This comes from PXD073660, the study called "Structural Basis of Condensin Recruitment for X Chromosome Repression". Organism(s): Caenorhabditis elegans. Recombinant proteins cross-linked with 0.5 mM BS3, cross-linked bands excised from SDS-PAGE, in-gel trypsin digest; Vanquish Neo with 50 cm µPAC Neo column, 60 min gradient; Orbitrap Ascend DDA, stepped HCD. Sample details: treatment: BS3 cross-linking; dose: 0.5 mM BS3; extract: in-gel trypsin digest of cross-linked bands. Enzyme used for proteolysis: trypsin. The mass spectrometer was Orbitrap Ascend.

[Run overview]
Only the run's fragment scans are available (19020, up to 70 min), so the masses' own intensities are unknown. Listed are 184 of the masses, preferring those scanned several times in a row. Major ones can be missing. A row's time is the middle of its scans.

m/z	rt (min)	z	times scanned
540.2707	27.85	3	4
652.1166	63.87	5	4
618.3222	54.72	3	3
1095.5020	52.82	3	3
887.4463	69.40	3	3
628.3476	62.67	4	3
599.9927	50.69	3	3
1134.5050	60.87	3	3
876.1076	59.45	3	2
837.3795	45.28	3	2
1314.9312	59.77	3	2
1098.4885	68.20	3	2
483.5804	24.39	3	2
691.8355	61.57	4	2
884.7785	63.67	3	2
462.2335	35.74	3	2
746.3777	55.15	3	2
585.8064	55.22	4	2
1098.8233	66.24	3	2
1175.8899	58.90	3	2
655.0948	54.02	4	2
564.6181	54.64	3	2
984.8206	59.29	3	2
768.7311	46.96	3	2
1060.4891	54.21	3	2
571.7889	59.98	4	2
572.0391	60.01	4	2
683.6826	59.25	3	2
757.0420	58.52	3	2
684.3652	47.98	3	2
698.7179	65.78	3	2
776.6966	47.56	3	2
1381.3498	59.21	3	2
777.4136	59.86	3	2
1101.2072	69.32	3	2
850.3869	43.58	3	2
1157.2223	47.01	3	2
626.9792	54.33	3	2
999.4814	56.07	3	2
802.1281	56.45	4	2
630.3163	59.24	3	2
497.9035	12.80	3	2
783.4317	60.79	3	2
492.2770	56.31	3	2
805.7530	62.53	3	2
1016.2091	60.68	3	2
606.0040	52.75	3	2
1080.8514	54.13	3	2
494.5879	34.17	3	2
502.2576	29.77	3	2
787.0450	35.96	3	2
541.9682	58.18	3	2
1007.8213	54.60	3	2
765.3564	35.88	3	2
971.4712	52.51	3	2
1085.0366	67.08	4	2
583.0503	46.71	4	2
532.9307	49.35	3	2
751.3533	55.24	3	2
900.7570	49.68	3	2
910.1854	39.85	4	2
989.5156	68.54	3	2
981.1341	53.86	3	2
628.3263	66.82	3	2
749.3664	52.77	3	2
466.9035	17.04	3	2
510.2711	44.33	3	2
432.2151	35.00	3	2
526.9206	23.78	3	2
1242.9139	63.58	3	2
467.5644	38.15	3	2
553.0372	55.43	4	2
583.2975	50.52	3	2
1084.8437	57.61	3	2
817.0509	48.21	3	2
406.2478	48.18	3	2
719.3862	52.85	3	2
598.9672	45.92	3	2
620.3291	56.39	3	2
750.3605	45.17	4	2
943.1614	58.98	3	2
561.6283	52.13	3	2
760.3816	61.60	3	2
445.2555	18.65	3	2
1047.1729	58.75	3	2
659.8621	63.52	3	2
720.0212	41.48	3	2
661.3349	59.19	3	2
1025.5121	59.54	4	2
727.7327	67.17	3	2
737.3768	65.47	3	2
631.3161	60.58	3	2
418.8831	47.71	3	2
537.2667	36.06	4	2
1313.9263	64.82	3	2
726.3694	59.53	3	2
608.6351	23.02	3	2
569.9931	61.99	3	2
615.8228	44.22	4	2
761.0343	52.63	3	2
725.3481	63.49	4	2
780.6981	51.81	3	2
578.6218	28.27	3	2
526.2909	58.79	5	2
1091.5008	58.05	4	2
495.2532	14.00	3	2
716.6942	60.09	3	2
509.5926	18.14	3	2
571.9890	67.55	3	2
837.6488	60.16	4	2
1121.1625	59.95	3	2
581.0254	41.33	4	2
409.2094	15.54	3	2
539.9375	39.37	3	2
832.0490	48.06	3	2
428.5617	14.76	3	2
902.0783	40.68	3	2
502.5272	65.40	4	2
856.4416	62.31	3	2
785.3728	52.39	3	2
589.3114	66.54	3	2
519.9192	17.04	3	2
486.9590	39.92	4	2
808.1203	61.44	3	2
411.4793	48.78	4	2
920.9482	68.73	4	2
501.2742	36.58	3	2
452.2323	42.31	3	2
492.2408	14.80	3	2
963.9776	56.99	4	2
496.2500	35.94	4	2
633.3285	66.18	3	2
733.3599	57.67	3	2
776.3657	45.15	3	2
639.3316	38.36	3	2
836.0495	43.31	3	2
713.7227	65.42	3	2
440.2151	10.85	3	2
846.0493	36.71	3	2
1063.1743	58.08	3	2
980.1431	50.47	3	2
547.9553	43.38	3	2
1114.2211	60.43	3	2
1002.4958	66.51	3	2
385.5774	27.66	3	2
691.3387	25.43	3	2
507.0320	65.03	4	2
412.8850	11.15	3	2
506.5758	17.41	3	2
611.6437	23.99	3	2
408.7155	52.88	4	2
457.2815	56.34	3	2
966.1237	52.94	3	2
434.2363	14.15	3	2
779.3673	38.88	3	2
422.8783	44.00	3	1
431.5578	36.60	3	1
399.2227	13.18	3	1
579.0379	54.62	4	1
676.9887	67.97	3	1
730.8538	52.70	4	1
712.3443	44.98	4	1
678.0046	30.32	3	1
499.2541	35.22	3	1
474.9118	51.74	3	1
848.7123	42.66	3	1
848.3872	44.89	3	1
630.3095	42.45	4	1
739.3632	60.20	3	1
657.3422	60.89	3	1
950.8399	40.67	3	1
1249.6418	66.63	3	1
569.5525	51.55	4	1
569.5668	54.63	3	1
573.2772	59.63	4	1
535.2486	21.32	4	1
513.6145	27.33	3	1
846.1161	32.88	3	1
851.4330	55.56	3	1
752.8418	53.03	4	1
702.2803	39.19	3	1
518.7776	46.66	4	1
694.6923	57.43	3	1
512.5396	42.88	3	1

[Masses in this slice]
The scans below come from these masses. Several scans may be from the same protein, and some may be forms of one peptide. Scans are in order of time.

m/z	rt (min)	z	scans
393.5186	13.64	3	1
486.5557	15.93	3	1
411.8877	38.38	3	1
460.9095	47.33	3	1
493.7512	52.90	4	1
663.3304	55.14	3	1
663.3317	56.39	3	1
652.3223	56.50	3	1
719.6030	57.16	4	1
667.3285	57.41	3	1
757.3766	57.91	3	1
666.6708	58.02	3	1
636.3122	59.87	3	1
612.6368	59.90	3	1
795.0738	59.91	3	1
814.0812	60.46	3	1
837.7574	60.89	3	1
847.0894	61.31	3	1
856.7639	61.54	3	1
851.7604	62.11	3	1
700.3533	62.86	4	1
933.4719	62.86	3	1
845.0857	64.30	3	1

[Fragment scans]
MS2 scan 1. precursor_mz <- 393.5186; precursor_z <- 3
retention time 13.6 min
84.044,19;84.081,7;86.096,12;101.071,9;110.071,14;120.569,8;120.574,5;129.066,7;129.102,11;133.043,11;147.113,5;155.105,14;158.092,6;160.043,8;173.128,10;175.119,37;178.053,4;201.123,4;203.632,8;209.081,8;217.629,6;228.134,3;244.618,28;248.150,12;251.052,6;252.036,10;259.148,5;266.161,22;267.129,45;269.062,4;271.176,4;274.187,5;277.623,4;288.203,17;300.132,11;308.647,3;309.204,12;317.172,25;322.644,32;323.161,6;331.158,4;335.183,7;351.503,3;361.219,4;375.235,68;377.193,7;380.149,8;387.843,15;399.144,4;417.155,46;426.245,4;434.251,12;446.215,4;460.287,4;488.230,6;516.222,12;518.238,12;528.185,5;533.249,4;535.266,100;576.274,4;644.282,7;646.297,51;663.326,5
Sequence: HKC[Trioxidation]VQC[Carbamidomethyl]SIR (high, 90%)
Source protein: Zinc finger protein sdc-3 (sdc-3, P34706)
Explained peaks:
immonium Q-NH3	84.044
immonium K-NH3	84.081
immonium L/I	86.096
immonium Q	101.071
immonium H	110.071
immonium C(cam)	133.043
y1-NH3	158.092
internal SI-CO	173.128
y1	175.119
internal SI	201.123
b3²⁺	209.081
internal VQ	228.134
b2-H2O	248.150
b2	266.161
y2-NH3	271.176
y2	288.203
b5²⁺	322.644
y5-H2O²⁺	323.161
y3	375.235
p-NH3³⁺	387.843
b3-H2O	399.144
b3	417.155
a4	488.230
b4	516.222
y4-NH3	518.238
y4	535.266
b5	644.282
y5-NH3	646.297
y5	663.326

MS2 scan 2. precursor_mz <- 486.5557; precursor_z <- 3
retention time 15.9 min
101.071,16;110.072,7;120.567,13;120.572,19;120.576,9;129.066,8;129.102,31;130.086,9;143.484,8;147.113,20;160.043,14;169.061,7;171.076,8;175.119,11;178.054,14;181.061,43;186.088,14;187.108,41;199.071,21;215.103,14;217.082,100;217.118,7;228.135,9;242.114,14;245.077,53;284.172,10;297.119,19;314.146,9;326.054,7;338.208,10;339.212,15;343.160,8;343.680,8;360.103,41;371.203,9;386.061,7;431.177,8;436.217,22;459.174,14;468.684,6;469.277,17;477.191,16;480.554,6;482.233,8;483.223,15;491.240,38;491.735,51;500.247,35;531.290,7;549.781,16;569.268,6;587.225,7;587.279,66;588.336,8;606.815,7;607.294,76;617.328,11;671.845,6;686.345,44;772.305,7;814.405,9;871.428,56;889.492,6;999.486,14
Sequence: DEDVQGQVSESHK (very high, 99%)
Source protein: Zinc finger protein sdc-3 (sdc-3, P34706)
Explained peaks:
immonium Q	101.071
immonium H	110.072
y1-H2O	129.102
y1-NH3	130.086
y1	147.113
internal QG	186.088
internal VS	187.108
internal DV	215.103
a2	217.082
internal VQ	228.135
y4-NH3²⁺	242.114
b2	245.077
y2	284.172
internal QGQ	314.146
internal DVQ	343.160
y6²⁺	343.680
b3	360.103
y3	371.203
a4	431.177
y8²⁺	436.217
b4	459.174
p-H2O³⁺	480.554
y4-H2O	482.233
y4-NH3	483.223
y9-H2O²⁺	491.240
y9-NH3²⁺	491.735
y4	500.247
y10²⁺	549.781
y5-H2O	569.268
b5	587.225
y5	587.279
y11²⁺	607.294
y6	686.345
b7	772.305
y7	814.405
y8	871.428
y9	999.486

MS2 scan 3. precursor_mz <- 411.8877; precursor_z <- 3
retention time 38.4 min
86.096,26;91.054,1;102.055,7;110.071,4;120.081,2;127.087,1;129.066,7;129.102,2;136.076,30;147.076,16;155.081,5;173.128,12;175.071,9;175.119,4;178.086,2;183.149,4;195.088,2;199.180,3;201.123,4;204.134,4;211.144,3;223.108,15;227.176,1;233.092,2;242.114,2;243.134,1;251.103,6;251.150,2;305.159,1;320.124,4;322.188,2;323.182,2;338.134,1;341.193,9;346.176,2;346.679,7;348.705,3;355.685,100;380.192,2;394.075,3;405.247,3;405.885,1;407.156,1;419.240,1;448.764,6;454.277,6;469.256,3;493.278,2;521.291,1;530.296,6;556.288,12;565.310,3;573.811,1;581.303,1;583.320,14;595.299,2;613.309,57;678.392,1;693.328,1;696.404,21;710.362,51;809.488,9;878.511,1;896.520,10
Sequence: SSYSLLELHGK (very high, 99%)
Source protein: Zinc finger protein sdc-3 (sdc-3, P34706)
Explained peaks:
immonium L/I	86.096
immonium E	102.055
immonium H	110.071
y1-H2O	129.102
immonium Y	136.076
a2	147.076
b2	175.071
y2	204.134
b3-H2O	320.124
y3-H2O	323.182
b3	338.134
y3	341.193
y6²⁺	348.705
internal ELH	380.192
y7²⁺	405.247
p-H2O³⁺	405.885
b4-H2O	407.156
y8²⁺	448.764
y4	454.277
internal LELH	493.278
y9-H2O²⁺	521.291
y9²⁺	530.296
y5-H2O	565.310
y10²⁺	573.811
y5	583.320
y6-H2O	678.392
y6	696.404
y7	809.488
y8-H2O	878.511
y8	896.520

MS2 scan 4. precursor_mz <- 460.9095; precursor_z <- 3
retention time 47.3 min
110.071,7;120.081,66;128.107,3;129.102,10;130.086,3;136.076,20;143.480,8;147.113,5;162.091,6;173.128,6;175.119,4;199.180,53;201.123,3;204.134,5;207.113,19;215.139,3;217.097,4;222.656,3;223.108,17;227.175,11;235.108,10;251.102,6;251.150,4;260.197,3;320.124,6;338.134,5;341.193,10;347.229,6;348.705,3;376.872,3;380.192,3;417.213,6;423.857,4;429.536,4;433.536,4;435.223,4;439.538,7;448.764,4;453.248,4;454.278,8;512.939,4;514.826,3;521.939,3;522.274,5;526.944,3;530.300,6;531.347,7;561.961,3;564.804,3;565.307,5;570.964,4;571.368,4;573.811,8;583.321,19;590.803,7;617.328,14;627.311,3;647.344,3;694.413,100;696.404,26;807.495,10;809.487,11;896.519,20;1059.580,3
Relative to scan 3, the neutral mass is about 147.07 Da heavier. Recurring here: scan 3's y5, y6, y6²⁺, y7, y8, y8²⁺, y9²⁺ and y10²⁺.
Sequence: FSSYSLLELHGK (very high, 99%)
Source protein: Zinc finger protein sdc-3 (sdc-3, P34706)
Explained peaks:
immonium H	110.071
immonium F	120.081
y1-H2O	129.102
y1-NH3	130.086
immonium Y	136.076
y1	147.113
internal SL-CO	173.128
internal LL-CO	199.180
internal SL	201.123
y2	204.134
a2	207.113
b2-H2O	217.097
internal SY-CO	223.108
internal LL	227.175
b2	235.108
internal SY	251.102
internal LH	251.150
internal SSY-H2O	320.124
internal SSY	338.134
y3	341.193
y6²⁺	348.705
internal ELH	380.192
y8²⁺	448.764
y4	454.278
y9²⁺	530.300
y10-H2O²⁺	564.804
y5-H2O	565.307
y10²⁺	573.811
y5	583.321
y11²⁺	617.328
y6	696.404
y7	809.487
y8	896.519
y9	1059.580

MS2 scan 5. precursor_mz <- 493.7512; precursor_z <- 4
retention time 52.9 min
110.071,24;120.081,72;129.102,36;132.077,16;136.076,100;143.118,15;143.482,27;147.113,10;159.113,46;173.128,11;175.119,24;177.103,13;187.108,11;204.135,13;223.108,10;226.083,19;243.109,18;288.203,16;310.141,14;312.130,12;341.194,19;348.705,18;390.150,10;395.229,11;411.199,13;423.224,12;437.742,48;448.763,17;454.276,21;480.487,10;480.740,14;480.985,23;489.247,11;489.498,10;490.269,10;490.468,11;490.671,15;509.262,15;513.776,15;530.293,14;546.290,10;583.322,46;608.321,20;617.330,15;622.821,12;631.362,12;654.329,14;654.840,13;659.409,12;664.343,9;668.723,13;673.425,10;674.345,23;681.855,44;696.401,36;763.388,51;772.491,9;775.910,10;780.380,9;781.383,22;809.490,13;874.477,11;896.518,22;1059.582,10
Compared with scan 4, the neutral mass is about 591.27 Da heavier. The peaks in common include that scan's y6, y6²⁺, y7, y8, y8²⁺, y9, y9²⁺ and y11²⁺.
Sequence: NQSVYFSSYSLLELHGK (very high, 99%)
Source protein: Zinc finger protein sdc-3 (sdc-3, P34706)
Explained peaks:
immonium H	110.071
immonium F	120.081
y1-H2O	129.102
immonium Y	136.076
y1	147.113
y2-NH3	187.108
y2	204.135
b2-NH3	226.083
b2	243.109
b3-H2O	312.130
y3	341.194
y6²⁺	348.705
b4-H2O	411.199
y8²⁺	448.763
y4	454.276
p-H2O⁴⁺	489.247
p-NH3⁴⁺	489.498
y9²⁺	530.293
y5	583.322
y11-H2O²⁺	608.321
y11²⁺	617.330
y12-H2O²⁺	681.855
y6	696.401
y13-H2O²⁺	763.388
y7	809.490
y8	896.518
y9	1059.582

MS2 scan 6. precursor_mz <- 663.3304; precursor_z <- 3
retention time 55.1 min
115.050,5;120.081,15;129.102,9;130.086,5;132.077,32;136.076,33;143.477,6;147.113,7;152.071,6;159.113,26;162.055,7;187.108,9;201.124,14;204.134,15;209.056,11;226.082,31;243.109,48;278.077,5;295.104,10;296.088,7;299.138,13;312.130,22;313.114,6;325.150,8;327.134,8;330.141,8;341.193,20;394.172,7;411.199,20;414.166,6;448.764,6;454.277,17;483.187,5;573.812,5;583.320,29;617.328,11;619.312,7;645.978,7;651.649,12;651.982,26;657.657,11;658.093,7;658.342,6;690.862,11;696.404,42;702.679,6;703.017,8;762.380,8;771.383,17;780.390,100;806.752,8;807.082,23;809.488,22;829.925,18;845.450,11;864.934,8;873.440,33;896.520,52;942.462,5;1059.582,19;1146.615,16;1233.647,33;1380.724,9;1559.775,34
Sequence: not identified

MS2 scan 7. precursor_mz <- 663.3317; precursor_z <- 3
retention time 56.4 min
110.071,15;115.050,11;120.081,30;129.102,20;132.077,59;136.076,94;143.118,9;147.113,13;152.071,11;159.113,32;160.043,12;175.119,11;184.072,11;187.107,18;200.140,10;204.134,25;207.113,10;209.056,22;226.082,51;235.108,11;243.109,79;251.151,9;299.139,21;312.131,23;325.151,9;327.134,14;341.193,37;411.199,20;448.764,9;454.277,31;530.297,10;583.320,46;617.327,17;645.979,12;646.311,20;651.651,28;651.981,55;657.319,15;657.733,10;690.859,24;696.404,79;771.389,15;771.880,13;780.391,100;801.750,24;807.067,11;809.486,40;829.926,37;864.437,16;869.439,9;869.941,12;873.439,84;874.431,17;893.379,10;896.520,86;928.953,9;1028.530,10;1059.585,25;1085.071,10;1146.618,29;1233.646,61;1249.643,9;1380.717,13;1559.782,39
Sequence: unknown

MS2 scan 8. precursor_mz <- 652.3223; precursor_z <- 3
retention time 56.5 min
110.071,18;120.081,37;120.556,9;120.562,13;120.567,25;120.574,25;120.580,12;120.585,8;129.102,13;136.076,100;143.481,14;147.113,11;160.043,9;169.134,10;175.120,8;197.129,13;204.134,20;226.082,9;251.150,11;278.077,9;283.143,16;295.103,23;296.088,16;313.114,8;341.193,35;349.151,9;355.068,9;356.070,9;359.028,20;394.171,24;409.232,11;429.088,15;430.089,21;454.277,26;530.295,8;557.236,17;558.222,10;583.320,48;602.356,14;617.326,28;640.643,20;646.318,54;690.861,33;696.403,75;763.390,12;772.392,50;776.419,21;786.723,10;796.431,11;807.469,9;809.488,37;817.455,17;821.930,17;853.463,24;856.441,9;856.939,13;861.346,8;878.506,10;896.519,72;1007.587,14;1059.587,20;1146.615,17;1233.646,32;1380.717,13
Sequence: N[Ammonia-loss]QSVYFSSYSLLELHGK (low, 40%) / NQ[Ammonia-loss]SVYFSSYSLLELHGK (very low, 30%)
Same sequence; the site is what is uncertain.
Source protein: Zinc finger protein sdc-3 (sdc-3, P34706), if the peptide is right
Explained peaks (best match):
immonium H	110.071
immonium F	120.081
y1-H2O	129.102
immonium Y	136.076
y1	147.113
y2	204.134
b2	226.082
internal LH	251.150
b3-H2O	295.103
b3-NH3	296.088
b3	313.114
y3	341.193
b4-H2O	394.171
y4	454.277
y9²⁺	530.295
b5-H2O	557.236
b5-NH3	558.222
y5	583.320
y11²⁺	617.326
p-H2O³⁺	646.318
y12²⁺	690.861
y6	696.403
y13-H2O²⁺	763.390
y13²⁺	772.392
y7	809.488
y14²⁺	821.930
y15-H2O²⁺	856.441
y15-H2O²⁺+i	856.939
y8-H2O	878.506
y8	896.519
y9	1059.587
y10	1146.615
y11	1233.646
y12	1380.717

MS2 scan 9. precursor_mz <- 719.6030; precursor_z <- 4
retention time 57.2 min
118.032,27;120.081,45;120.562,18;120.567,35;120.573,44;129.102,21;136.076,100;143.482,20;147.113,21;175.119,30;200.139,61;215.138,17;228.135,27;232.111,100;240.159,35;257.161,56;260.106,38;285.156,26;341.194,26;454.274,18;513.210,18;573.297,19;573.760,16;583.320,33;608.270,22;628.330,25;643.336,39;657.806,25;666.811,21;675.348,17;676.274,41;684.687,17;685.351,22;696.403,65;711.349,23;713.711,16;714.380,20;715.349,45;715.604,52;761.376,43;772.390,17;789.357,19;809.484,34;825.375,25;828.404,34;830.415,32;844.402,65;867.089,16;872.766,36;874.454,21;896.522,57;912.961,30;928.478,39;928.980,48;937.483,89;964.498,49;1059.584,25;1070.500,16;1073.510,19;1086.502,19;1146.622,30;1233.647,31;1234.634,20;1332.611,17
Compared with scan 5, this peptide measures about 903.41 Da heavier. Recurring here: scan 5's y1, y3, y4, y5, y6, y7, y8 and y9.
Sequence: C[Carbamidomethyl]VQC[Carbamidomethyl]SIRNQSVYFSSYSLLELHGK (very high, 99%)
Source protein: Zinc finger protein sdc-3 (sdc-3, P34706)
Explained peaks:
immonium F	120.081
y1-H2O	129.102
immonium Y	136.076
y1	147.113
a2	232.111
b2	260.106
y3	341.194
y4	454.274
b9²⁺	573.760
y5	583.320
b10-H2O²⁺	608.270
b11-H2O²⁺	657.806
b11²⁺	666.811
y6	696.403
p-NH3⁴⁺	715.349
p-NH3⁴⁺+i	715.604
y13²⁺	772.390
y7	809.484
y22³⁺	872.766
y8	896.522
y9	1059.584
y10	1146.622
y11	1233.647
b11	1332.611

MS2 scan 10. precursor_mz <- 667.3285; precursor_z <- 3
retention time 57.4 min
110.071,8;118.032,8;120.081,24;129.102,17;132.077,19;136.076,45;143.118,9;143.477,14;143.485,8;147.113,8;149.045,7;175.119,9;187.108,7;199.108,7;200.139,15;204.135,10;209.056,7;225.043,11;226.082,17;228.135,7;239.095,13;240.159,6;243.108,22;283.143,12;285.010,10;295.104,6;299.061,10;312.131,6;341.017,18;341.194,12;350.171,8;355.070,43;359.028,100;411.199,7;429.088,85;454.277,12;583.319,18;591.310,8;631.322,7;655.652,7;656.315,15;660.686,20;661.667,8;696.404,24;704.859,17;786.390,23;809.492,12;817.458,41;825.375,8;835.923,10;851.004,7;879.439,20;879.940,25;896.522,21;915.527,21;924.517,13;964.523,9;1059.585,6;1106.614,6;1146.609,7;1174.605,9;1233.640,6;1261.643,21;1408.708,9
Sequence: NQSVYFSS[Formyl]YSLLELHGK (low, 45%) / NQSVYFS[Formyl]SYSLLELHGK (low, 40%)
Same sequence; the site is what is uncertain.
Source protein: Zinc finger protein sdc-3 (sdc-3, P34706)
Explained peaks (best match):
immonium H	110.071
immonium F	120.081
y1-H2O	129.102
immonium Y	136.076
y1	147.113
y2-NH3	187.108
y2	204.135
b2-NH3	226.082
b2	243.108
b3-H2O	312.131
y3	341.194
internal SVY	350.171
b4-H2O	411.199
y4	454.277
y5	583.319
y11²⁺	631.322
y6	696.404
y12²⁺	704.859
y13²⁺	786.390
y7	809.492
y14²⁺	835.923
y15²⁺	879.439
y15²⁺+i	879.940
y8	896.522
y9	1059.585
y10	1174.605
y11	1261.643
y12	1408.708

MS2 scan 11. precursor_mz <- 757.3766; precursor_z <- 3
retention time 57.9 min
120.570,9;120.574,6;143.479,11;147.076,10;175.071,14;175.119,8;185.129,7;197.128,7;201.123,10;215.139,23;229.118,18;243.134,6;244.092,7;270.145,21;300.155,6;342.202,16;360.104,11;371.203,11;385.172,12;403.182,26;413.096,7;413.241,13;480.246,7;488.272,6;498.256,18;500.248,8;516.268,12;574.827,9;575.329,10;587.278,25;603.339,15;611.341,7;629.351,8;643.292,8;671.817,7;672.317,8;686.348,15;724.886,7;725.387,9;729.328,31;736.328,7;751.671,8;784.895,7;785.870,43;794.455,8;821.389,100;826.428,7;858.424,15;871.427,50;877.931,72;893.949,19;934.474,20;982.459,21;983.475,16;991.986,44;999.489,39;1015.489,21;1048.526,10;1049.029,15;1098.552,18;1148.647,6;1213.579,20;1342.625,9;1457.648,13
Against scan 2, the neutral mass is about 812.46 Da heavier. Recurring here: that scan's y3, y4, y5, y6, y8 and y9.
Sequence: SSIDLLALDEDVQGQVSESHK (very high, 99%)
Source protein: Zinc finger protein sdc-3 (sdc-3, P34706)
Explained peaks:
a2	147.076
b2	175.071
internal LA	185.129
internal SI	201.123
internal ID	229.118
b3-H2O	270.145
internal ALD	300.155
internal IDL	342.202
internal DED	360.104
y3	371.203
b4-H2O	385.172
b4	403.182
internal DLLA	413.241
a5	488.272
b5-H2O	498.256
y4	500.248
b5	516.268
y5	587.278
b6-H2O	611.341
b6	629.351
y12²⁺	671.817
y12²⁺+i	672.317
y6	686.348
y13²⁺	729.328
y14²⁺	785.870
y15²⁺	821.389
y8	871.427
y16²⁺	877.931
y17²⁺	934.474
y9-NH3	982.459
y18-NH3²⁺	983.475
y18²⁺	991.986
y9	999.489
y19²⁺	1048.526
y19²⁺+i	1049.029
y10	1098.552
y11	1213.579
y12	1342.625
y13	1457.648

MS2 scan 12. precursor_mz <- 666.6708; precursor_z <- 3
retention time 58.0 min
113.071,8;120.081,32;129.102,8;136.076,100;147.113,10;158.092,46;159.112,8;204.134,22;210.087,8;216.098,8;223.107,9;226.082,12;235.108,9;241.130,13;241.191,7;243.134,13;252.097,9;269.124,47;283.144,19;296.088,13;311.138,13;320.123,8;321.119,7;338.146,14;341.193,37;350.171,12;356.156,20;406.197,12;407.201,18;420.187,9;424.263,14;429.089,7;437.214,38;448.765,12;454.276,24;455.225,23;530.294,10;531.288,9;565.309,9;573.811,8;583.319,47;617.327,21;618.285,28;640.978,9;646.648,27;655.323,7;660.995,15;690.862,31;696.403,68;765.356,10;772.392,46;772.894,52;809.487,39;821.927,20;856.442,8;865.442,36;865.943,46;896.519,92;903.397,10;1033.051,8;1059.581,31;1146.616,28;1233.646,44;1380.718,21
Relative to scan 5, this peptide measures about 26.01 Da heavier. The peaks in common include that scan's y5, y6, y7, y8, y8²⁺, y9, y9²⁺ and y11²⁺. Moved by the same mass: that scan's b2 to 269.124.
Sequence: [Delta:H(2)C(2)]-NQSVYFSSYSLLELHGK (high, 85%)
Source protein: Zinc finger protein sdc-3 (sdc-3, P34706)
Explained peaks:
a1	113.071
immonium F	120.081
y1-H2O	129.102
immonium Y	136.076
y1	147.113
y2	204.134
internal QS	216.098
internal FS	235.108
a2	241.130
internal LE	243.134
b2-NH3	252.097
b2	269.124
internal YF-CO	283.144
internal YF	311.138
b3-H2O	338.146
y3	341.193
internal SVY	350.171
b3	356.156
b4-H2O	437.214
y8²⁺	448.765
y4	454.276
b4	455.225
y9²⁺	530.294
y5-H2O	565.309
y10²⁺	573.811
y5	583.319
y11²⁺	617.327
b5	618.285
p-NH3³⁺	660.995
y12²⁺	690.862
y6	696.403
b6	765.356
y13²⁺	772.392
y13²⁺+i	772.894
y7	809.487
y14²⁺	821.927
y15-H2O²⁺	856.442
y15²⁺	865.442
y15²⁺+i	865.943
y8	896.519
y9	1059.581
y10	1146.616
y11	1233.646
y12	1380.718

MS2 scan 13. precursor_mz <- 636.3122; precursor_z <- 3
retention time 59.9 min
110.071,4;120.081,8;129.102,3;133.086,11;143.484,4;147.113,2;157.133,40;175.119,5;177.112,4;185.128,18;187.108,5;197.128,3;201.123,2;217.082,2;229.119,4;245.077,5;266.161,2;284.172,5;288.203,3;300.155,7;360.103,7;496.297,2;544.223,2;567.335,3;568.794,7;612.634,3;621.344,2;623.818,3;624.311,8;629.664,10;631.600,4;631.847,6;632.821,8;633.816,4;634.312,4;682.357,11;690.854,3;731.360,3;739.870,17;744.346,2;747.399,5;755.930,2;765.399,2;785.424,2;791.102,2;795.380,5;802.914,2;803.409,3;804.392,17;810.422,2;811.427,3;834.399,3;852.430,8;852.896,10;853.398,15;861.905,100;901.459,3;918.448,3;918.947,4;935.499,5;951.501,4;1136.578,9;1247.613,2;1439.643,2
Sequence: ALDEDVQGQVSESHKHK (very high, 99%)
Source protein: Zinc finger protein sdc-3 (sdc-3, P34706)
Explained peaks:
immonium H	110.071
y1-H2O	129.102
y1	147.113
a2	157.133
b2	185.128
internal VS	187.108
internal LD-CO	201.123
internal SE	217.082
internal LD	229.119
internal DE	245.077
y2-H2O	266.161
y2	284.172
b3	300.155
internal DED	360.103
b5	544.223
y10²⁺	568.794
y16³⁺	612.634
y11-H2O²⁺	623.818
y11-NH3²⁺	624.311
y11²⁺	632.821
y12²⁺	682.357
y13-NH3²⁺	731.360
y13²⁺	739.870
y6	765.399
y14-H2O²⁺	795.380
y14²⁺	804.392
y7	852.430
y15-H2O²⁺	852.896
y15-NH3²⁺	853.398
y15²⁺	861.905
y16²⁺	918.448
y16²⁺+i	918.947
y8	951.501
y10	1136.578
y11-NH3	1247.613

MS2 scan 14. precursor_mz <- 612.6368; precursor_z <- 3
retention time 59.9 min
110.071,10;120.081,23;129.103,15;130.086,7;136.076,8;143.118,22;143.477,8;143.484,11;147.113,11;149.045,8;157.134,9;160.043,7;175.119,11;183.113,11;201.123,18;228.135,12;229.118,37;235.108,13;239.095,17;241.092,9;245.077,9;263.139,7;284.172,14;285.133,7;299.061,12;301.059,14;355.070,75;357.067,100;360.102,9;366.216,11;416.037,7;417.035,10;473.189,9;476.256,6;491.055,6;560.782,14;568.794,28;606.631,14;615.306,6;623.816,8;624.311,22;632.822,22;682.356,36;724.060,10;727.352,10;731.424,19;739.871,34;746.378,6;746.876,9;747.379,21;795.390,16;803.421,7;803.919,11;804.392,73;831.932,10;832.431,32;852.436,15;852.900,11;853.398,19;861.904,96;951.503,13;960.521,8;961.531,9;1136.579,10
Compared with scan 13, the neutral mass is about 71.03 Da lighter. Recurring here: that scan's y8, y10, y10²⁺, y11²⁺, y12²⁺, y13²⁺, y14²⁺ and y15²⁺. Moved by the same mass: that scan's b5 to 473.189 (b4 here).
Sequence: LDEDVQGQVSESHKHK (very high, 99%)
Source protein: Zinc finger protein sdc-3 (sdc-3, P34706)
Explained peaks:
immonium H	110.071
y1-H2O	129.103
y1-NH3	130.086
y1	147.113
a2	201.123
internal VQ	228.135
b2	229.118
internal DE	245.077
y2	284.172
internal DED	360.102
b4	473.189
y8²⁺	476.256
y10²⁺	568.794
p-H2O³⁺	606.631
y11-H2O²⁺	623.816
y11-NH3²⁺	624.311
y11²⁺	632.822
y12²⁺	682.356
y13²⁺	739.871
y14-H2O²⁺	795.390
y14²⁺	804.392
y7	852.436
y15-H2O²⁺	852.900
y15-NH3²⁺	853.398
y15²⁺	861.904
y8	951.503
y10	1136.579

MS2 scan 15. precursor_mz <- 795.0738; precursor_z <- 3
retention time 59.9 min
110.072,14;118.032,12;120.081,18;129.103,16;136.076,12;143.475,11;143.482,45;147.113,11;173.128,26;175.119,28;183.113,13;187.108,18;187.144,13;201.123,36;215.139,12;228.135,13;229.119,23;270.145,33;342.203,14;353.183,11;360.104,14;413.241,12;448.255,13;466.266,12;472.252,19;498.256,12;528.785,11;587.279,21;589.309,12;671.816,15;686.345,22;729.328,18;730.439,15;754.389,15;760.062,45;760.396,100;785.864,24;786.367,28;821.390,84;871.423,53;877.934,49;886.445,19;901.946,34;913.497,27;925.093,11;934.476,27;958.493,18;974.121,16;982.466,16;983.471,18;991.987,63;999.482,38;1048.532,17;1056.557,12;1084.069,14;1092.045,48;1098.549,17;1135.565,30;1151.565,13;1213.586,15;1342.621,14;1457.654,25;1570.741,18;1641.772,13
Against scan 11, this peptide measures about 113.09 Da heavier. Recurring here: that scan's y13, y13²⁺, y14²⁺, y15²⁺, y16²⁺, y17²⁺, y18²⁺ and y19²⁺.
Sequence: LSSIDLLALDEDVQGQVSESHK (very high, 99%)
Source protein: Zinc finger protein sdc-3 (sdc-3, P34706)
Explained peaks:
immonium H	110.072
y1-H2O	129.103
y1	147.113
a2	173.128
b2-H2O	183.113
internal VS	187.108
b2	201.123
internal VQ	228.135
internal ID	229.119
b3-H2O	270.145
internal IDL	342.203
internal DED	360.104
internal DLLA	413.241
b5-H2O	498.256
y5	587.279
y12²⁺	671.816
y6	686.345
y13²⁺	729.328
y14²⁺	785.864
y14²⁺+i	786.367
y15²⁺	821.390
y8	871.423
y16²⁺	877.934
y17²⁺	934.476
y9-NH3	982.466
y18-NH3²⁺	983.471
y18²⁺	991.987
y9	999.482
y19²⁺	1048.532
y20²⁺	1092.045
y10	1098.549
y21²⁺	1135.565
y11	1213.586
y12	1342.621
y13	1457.654
y14	1570.741
y15	1641.772

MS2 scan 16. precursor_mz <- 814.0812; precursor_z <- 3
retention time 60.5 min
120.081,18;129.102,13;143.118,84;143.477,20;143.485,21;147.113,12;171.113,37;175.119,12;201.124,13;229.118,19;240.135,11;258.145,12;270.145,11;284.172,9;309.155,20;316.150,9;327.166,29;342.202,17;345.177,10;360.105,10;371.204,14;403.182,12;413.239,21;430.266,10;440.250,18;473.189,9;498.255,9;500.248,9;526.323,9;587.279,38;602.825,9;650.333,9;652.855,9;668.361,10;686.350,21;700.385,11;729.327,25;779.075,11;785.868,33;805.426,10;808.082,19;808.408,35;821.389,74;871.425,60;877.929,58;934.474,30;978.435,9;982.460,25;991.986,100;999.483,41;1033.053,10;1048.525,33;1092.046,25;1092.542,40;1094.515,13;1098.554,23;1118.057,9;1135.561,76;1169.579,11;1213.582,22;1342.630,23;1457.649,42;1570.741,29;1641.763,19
Against scan 15, this peptide measures about 57.02 Da heavier. Recurring here: scan 15's y15, y15²⁺, y16²⁺, y17²⁺, y18²⁺, y19²⁺, y20²⁺ and y21²⁺. Moved by the same mass: scan 15's b2 to 258.145 (b3 here).
Sequence: GLSSIDLLALDEDVQGQVSESHK (very high, 99%)
Source protein: Zinc finger protein sdc-3 (sdc-3, P34706)
Explained peaks:
y1-H2O	129.102
a2	143.118
y1	147.113
b2	171.113
internal LS	201.124
internal ID	229.118
b3-H2O	240.135
b3	258.145
y2	284.172
internal SID	316.150
b4-H2O	327.166
internal IDL	342.202
b4	345.177
internal DED	360.105
y3	371.204
internal SSID	403.182
internal DLLA	413.239
b5-H2O	440.250
internal LDED	473.189
y4	500.248
y5	587.279
b7-H2O	668.361
y6	686.350
y13²⁺	729.327
y14²⁺	785.868
p-H2O³⁺	808.082
p-NH3³⁺	808.408
y15²⁺	821.389
y8	871.425
y16²⁺	877.929
y17²⁺	934.474
y9-NH3	982.460
y18²⁺	991.986
y9	999.483
y19²⁺	1048.525
y20²⁺	1092.046
y20²⁺+i	1092.542
y10	1098.554
y21²⁺	1135.561
y11	1213.582
y12	1342.630
y13	1457.649
y14	1570.741
y15	1641.763

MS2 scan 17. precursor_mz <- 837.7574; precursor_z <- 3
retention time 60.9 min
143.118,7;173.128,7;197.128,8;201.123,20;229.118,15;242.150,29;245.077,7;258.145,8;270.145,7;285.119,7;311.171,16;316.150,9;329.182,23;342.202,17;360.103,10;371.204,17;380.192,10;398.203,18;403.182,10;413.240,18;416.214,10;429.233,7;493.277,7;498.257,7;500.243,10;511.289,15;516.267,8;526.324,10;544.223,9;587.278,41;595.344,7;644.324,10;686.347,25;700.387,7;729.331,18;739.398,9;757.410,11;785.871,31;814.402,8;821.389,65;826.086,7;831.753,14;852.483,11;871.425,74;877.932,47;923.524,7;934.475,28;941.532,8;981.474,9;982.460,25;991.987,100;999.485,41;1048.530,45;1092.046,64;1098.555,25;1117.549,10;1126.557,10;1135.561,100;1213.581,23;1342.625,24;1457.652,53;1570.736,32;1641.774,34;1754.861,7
Compared with scan 16, the neutral mass is about 71.03 Da heavier. Recurring here: that scan's y15, y15²⁺, y16²⁺, y17²⁺, y18²⁺, y19²⁺, y20²⁺ and y21²⁺. Moved by the same mass: scan 16's b3 to 329.182 (b4 here), b4 to 416.214 (b5 here).
Sequence: AGLSSIDLLALDEDVQGQVSESHK (very high, 99%)
Source protein: Zinc finger protein sdc-3 (sdc-3, P34706)
Explained peaks:
internal LS-CO	173.128
internal LS	201.123
internal ID	229.118
b3	242.150
internal DE	245.077
internal GLS	258.145
b4-H2O	311.171
internal SID	316.150
b4	329.182
internal IDL	342.202
internal DED	360.103
y3	371.204
b5-H2O	398.203
internal SSID	403.182
internal DLLA	413.240
b5	416.214
internal SIDL	429.233
y4	500.243
b6-H2O	511.289
y5	587.278
b7	644.324
y6	686.347
y13²⁺	729.331
b8-H2O	739.398
b8	757.410
y14²⁺	785.871
y7	814.402
y15²⁺	821.389
p-H2O³⁺	831.753
b9-H2O	852.483
y8	871.425
y16²⁺	877.932
b10-H2O	923.524
y17²⁺	934.475
b10	941.532
y9-H2O	981.474
y9-NH3	982.460
y18²⁺	991.987
y9	999.485
y19²⁺	1048.530
y20²⁺	1092.046
y10	1098.555
y21-H2O²⁺	1126.557
y21²⁺	1135.561
y11	1213.581
y12	1342.625
y13	1457.652
y14	1570.736
y15	1641.774
y16	1754.861

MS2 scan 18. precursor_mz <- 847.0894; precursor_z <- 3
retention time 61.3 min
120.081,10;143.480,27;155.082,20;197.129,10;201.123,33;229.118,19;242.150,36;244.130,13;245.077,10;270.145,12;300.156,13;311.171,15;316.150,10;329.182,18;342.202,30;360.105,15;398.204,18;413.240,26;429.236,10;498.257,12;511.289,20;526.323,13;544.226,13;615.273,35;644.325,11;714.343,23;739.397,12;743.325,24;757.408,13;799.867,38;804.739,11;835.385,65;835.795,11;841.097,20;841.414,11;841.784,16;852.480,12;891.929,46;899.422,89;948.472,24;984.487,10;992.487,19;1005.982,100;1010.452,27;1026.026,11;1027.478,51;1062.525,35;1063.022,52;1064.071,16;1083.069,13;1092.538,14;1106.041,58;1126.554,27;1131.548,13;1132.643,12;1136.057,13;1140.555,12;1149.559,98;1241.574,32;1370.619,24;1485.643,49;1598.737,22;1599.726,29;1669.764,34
Sequence: AGLSSIDLLALDEDVQGQVSES[Formyl]HK (low, 45%) / AGLSSIDLLALDEDVQGQVS[Formyl]ESHK (low, 45%)
Same sequence; the site is what is uncertain.
Source protein: Zinc finger protein sdc-3 (sdc-3, P34706)
Explained peaks (best match):
internal LS	201.123
internal ID	229.118
b3	242.150
internal DE	245.077
internal ALD	300.156
b4-H2O	311.171
internal SID	316.150
b4	329.182
internal IDL	342.202
internal DED	360.105
b5-H2O	398.204
internal DLLA	413.240
internal SIDL	429.236
b6-H2O	511.289
y5	615.273
b7	644.325
y6	714.343
b8-H2O	739.397
y13²⁺	743.325
b8	757.408
y14²⁺	799.867
y15²⁺	835.385
p-NH3³⁺	841.414
b9-H2O	852.480
y16²⁺	891.929
y8	899.422
y17²⁺	948.472
y18²⁺	1005.982
y9-NH3	1010.452
y9	1027.478
y19²⁺	1062.525
y19²⁺+i	1063.022
y20²⁺	1106.041
y10	1126.554
y21-H2O²⁺	1140.555
y21²⁺	1149.559
y11	1241.574
y12	1370.619
y13	1485.643
y14	1598.737
y15	1669.764

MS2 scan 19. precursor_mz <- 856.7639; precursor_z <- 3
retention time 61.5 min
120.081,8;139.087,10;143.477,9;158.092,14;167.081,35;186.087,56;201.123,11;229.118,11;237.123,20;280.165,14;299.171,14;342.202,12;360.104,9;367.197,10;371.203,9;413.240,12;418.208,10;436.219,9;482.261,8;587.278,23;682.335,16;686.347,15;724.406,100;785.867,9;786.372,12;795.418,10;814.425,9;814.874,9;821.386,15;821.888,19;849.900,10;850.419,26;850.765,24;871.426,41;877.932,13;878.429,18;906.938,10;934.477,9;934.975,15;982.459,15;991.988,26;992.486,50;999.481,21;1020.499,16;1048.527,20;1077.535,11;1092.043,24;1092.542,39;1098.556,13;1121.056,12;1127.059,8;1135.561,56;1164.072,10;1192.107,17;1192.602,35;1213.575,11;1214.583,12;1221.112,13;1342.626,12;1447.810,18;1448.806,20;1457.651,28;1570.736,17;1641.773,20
Compared with scan 17, this peptide measures about 57.02 Da heavier. Shared peaks include that scan's y15, y15²⁺, y16²⁺, y17²⁺, y18²⁺, y19²⁺, y20²⁺ and y21²⁺. Shifted by that mass: that scan's b3 to 299.171, b8 to 814.425.
Sequence: [Carbamidomethyl]-AGLSSIDLLALDEDVQGQVSESHK (moderate, 65%)
Source protein: Zinc finger protein sdc-3 (sdc-3, P34706), if the peptide is right
Explained peaks:
a2	158.092
b2	186.087
internal LS	201.123
internal ID	229.118
b3	299.171
internal IDL	342.202
internal DED	360.104
y3	371.203
internal DLLA	413.240
y8²⁺	436.219
y5	587.278
y6	686.347
y14²⁺	785.867
y14²⁺+i	786.372
b8	814.425
y15²⁺	821.386
y15²⁺+i	821.888
p-H2O³⁺	850.765
y8	871.426
y16²⁺	877.932
y16²⁺+i	878.429
y17²⁺	934.477
y17²⁺+i	934.975
y9-NH3	982.459
y18²⁺	991.988
y18²⁺+i	992.486
y9	999.481
y19²⁺	1048.527
y20²⁺	1092.043
y20²⁺+i	1092.542
y10	1098.556
y21-NH3²⁺	1127.059
y21²⁺	1135.561
y22²⁺	1192.107
y22²⁺+i	1192.602
y11	1213.575
y11+i	1214.583
y12	1342.626
y13	1457.651
y14	1570.736
y15	1641.773

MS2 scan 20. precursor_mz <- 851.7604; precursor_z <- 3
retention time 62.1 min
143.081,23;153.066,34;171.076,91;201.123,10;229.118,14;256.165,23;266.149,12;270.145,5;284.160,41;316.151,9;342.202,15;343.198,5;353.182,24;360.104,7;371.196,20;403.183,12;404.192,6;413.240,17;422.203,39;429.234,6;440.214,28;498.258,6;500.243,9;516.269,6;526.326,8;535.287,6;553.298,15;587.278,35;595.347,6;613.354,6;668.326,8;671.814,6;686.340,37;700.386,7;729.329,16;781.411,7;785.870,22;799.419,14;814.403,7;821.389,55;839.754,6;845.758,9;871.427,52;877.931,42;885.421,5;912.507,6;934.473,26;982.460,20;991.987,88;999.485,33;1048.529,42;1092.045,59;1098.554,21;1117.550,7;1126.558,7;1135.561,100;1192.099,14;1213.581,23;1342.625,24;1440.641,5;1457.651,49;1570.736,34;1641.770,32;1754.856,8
Compared with scan 17, this peptide measures about 42.01 Da heavier. The peaks in common include that scan's y15²⁺, y16, y16²⁺, y17²⁺, y18²⁺, y19²⁺, y20²⁺ and y21²⁺. Moved by the same mass: that scan's b3 to 284.160, b4 to 371.196, b7 to 686.340, b8 to 799.419.
Sequence: [Acetyl]-AGLSSIDLLALDEDVQGQVSESHK (moderate, 75%)
Source protein: Zinc finger protein sdc-3 (sdc-3, P34706), if the peptide is right
Explained peaks:
a2	143.081
b2-H2O	153.066
b2	171.076
internal LS	201.123
internal ID	229.118
a3	256.165
b3-H2O	266.149
b3	284.160
internal SID	316.151
internal IDL	342.202
a4	343.198
b4-H2O	353.182
internal DED	360.104
b4	371.196
internal SSID	403.183
internal DLLA	413.240
internal SIDL	429.234
b5-H2O	440.214
y4	500.243
b6-H2O	553.298
y5	587.278
b7-H2O	668.326
y12²⁺	671.814
b7	686.340
y13²⁺	729.329
b8-H2O	781.411
y14²⁺	785.870
b8	799.419
y7	814.403
y15²⁺	821.389
p-H2O³⁺	845.758
y8	871.427
y16²⁺	877.931
b9	912.507
y17²⁺	934.473
y9-NH3	982.460
y18²⁺	991.987
y9	999.485
y19²⁺	1048.529
y20²⁺	1092.045
y10	1098.554
y21-H2O²⁺	1126.558
y21²⁺	1135.561
y22²⁺	1192.099
y11	1213.581
y12	1342.625
y13	1457.651
y14	1570.736
y15	1641.770
y16	1754.856

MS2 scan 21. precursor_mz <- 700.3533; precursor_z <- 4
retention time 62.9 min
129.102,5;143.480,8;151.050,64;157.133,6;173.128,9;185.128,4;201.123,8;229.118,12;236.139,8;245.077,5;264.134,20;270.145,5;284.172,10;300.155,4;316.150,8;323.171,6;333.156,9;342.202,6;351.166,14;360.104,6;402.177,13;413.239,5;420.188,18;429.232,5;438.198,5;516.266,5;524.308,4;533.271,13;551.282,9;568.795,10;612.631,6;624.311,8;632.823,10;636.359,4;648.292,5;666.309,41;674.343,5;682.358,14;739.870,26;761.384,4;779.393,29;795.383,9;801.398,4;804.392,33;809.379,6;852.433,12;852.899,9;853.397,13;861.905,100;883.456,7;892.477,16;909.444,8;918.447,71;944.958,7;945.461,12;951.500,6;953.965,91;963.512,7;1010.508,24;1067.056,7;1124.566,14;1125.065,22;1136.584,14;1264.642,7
Sequence: no peptide assigned

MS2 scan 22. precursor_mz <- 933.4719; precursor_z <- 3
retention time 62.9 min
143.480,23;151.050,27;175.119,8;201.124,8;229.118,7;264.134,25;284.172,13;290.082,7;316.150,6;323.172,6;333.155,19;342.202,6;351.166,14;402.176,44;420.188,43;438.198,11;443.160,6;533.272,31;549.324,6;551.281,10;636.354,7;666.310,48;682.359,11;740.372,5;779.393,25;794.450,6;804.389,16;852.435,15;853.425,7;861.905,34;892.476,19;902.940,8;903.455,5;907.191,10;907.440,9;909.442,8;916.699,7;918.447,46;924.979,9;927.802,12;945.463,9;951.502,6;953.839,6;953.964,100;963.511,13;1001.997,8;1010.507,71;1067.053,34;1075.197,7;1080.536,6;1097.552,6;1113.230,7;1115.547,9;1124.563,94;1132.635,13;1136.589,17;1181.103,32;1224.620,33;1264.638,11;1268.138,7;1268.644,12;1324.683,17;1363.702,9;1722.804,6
Sequence: none found

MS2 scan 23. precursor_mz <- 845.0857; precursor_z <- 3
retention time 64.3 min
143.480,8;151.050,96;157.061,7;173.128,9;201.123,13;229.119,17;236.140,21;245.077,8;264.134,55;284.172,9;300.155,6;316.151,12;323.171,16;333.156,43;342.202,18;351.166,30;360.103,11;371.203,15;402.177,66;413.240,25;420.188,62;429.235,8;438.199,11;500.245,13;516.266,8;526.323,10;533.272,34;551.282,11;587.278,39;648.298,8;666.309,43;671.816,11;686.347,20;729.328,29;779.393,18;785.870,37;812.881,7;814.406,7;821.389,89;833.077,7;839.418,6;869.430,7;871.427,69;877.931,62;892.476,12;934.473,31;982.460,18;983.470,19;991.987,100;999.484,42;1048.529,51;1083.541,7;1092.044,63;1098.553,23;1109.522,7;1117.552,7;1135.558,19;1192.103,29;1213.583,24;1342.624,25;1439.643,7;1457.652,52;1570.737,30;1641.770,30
Sequence: unidentified

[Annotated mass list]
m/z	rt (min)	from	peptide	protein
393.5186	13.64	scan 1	HKC[Trioxidation]VQC[Carbamidomethyl]SIR	sdc-3
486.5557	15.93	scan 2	DEDVQGQVSESHK	sdc-3
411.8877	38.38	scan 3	SSYSLLELHGK	sdc-3
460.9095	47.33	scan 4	FSSYSLLELHGK	sdc-3
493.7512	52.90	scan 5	NQSVYFSSYSLLELHGK	sdc-3
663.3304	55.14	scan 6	unlabelled	-
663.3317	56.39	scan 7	unlabelled	-
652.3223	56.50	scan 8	N[Ammonia-loss]QSVYFSSYSLLELHGK (only a guess)	sdc-3, if the peptide is right
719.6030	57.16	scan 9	C[Carbamidomethyl]VQC[Carbamidomethyl]SIRNQSVYFSSYSLLELHGK	sdc-3
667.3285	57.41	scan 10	NQSVYFSS[Formyl]YSLLELHGK (site uncertain)	sdc-3
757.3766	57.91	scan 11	SSIDLLALDEDVQGQVSESHK	sdc-3
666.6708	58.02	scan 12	[Delta:H(2)C(2)]-NQSVYFSSYSLLELHGK	sdc-3
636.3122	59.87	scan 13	ALDEDVQGQVSESHKHK	sdc-3
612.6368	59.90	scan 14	LDEDVQGQVSESHKHK	sdc-3
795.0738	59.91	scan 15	LSSIDLLALDEDVQGQVSESHK	sdc-3
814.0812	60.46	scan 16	GLSSIDLLALDEDVQGQVSESHK	sdc-3
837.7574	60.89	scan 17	AGLSSIDLLALDEDVQGQVSESHK	sdc-3
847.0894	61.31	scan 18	AGLSSIDLLALDEDVQGQVSES[Formyl]HK (site uncertain)	sdc-3
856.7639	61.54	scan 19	[Carbamidomethyl]-AGLSSIDLLALDEDVQGQVSESHK (uncertain)	sdc-3, if the peptide is right
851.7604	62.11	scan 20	[Acetyl]-AGLSSIDLLALDEDVQGQVSESHK (uncertain)	sdc-3, if the peptide is right
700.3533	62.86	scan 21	unlabelled	-
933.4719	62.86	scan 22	unlabelled	-
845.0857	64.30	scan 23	unlabelled	-

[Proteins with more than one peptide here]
- Scans 1, 2, 3, 4, 5, 9, 10, 11, 12, 13, 14, 15, 16, 17 and 18: 12 peptides of Zinc finger protein sdc-3 (sdc-3, P34706). These scans cover residues 2054-2103 of its 2150 residues. Scans 8, 19 and 20 may belong here too.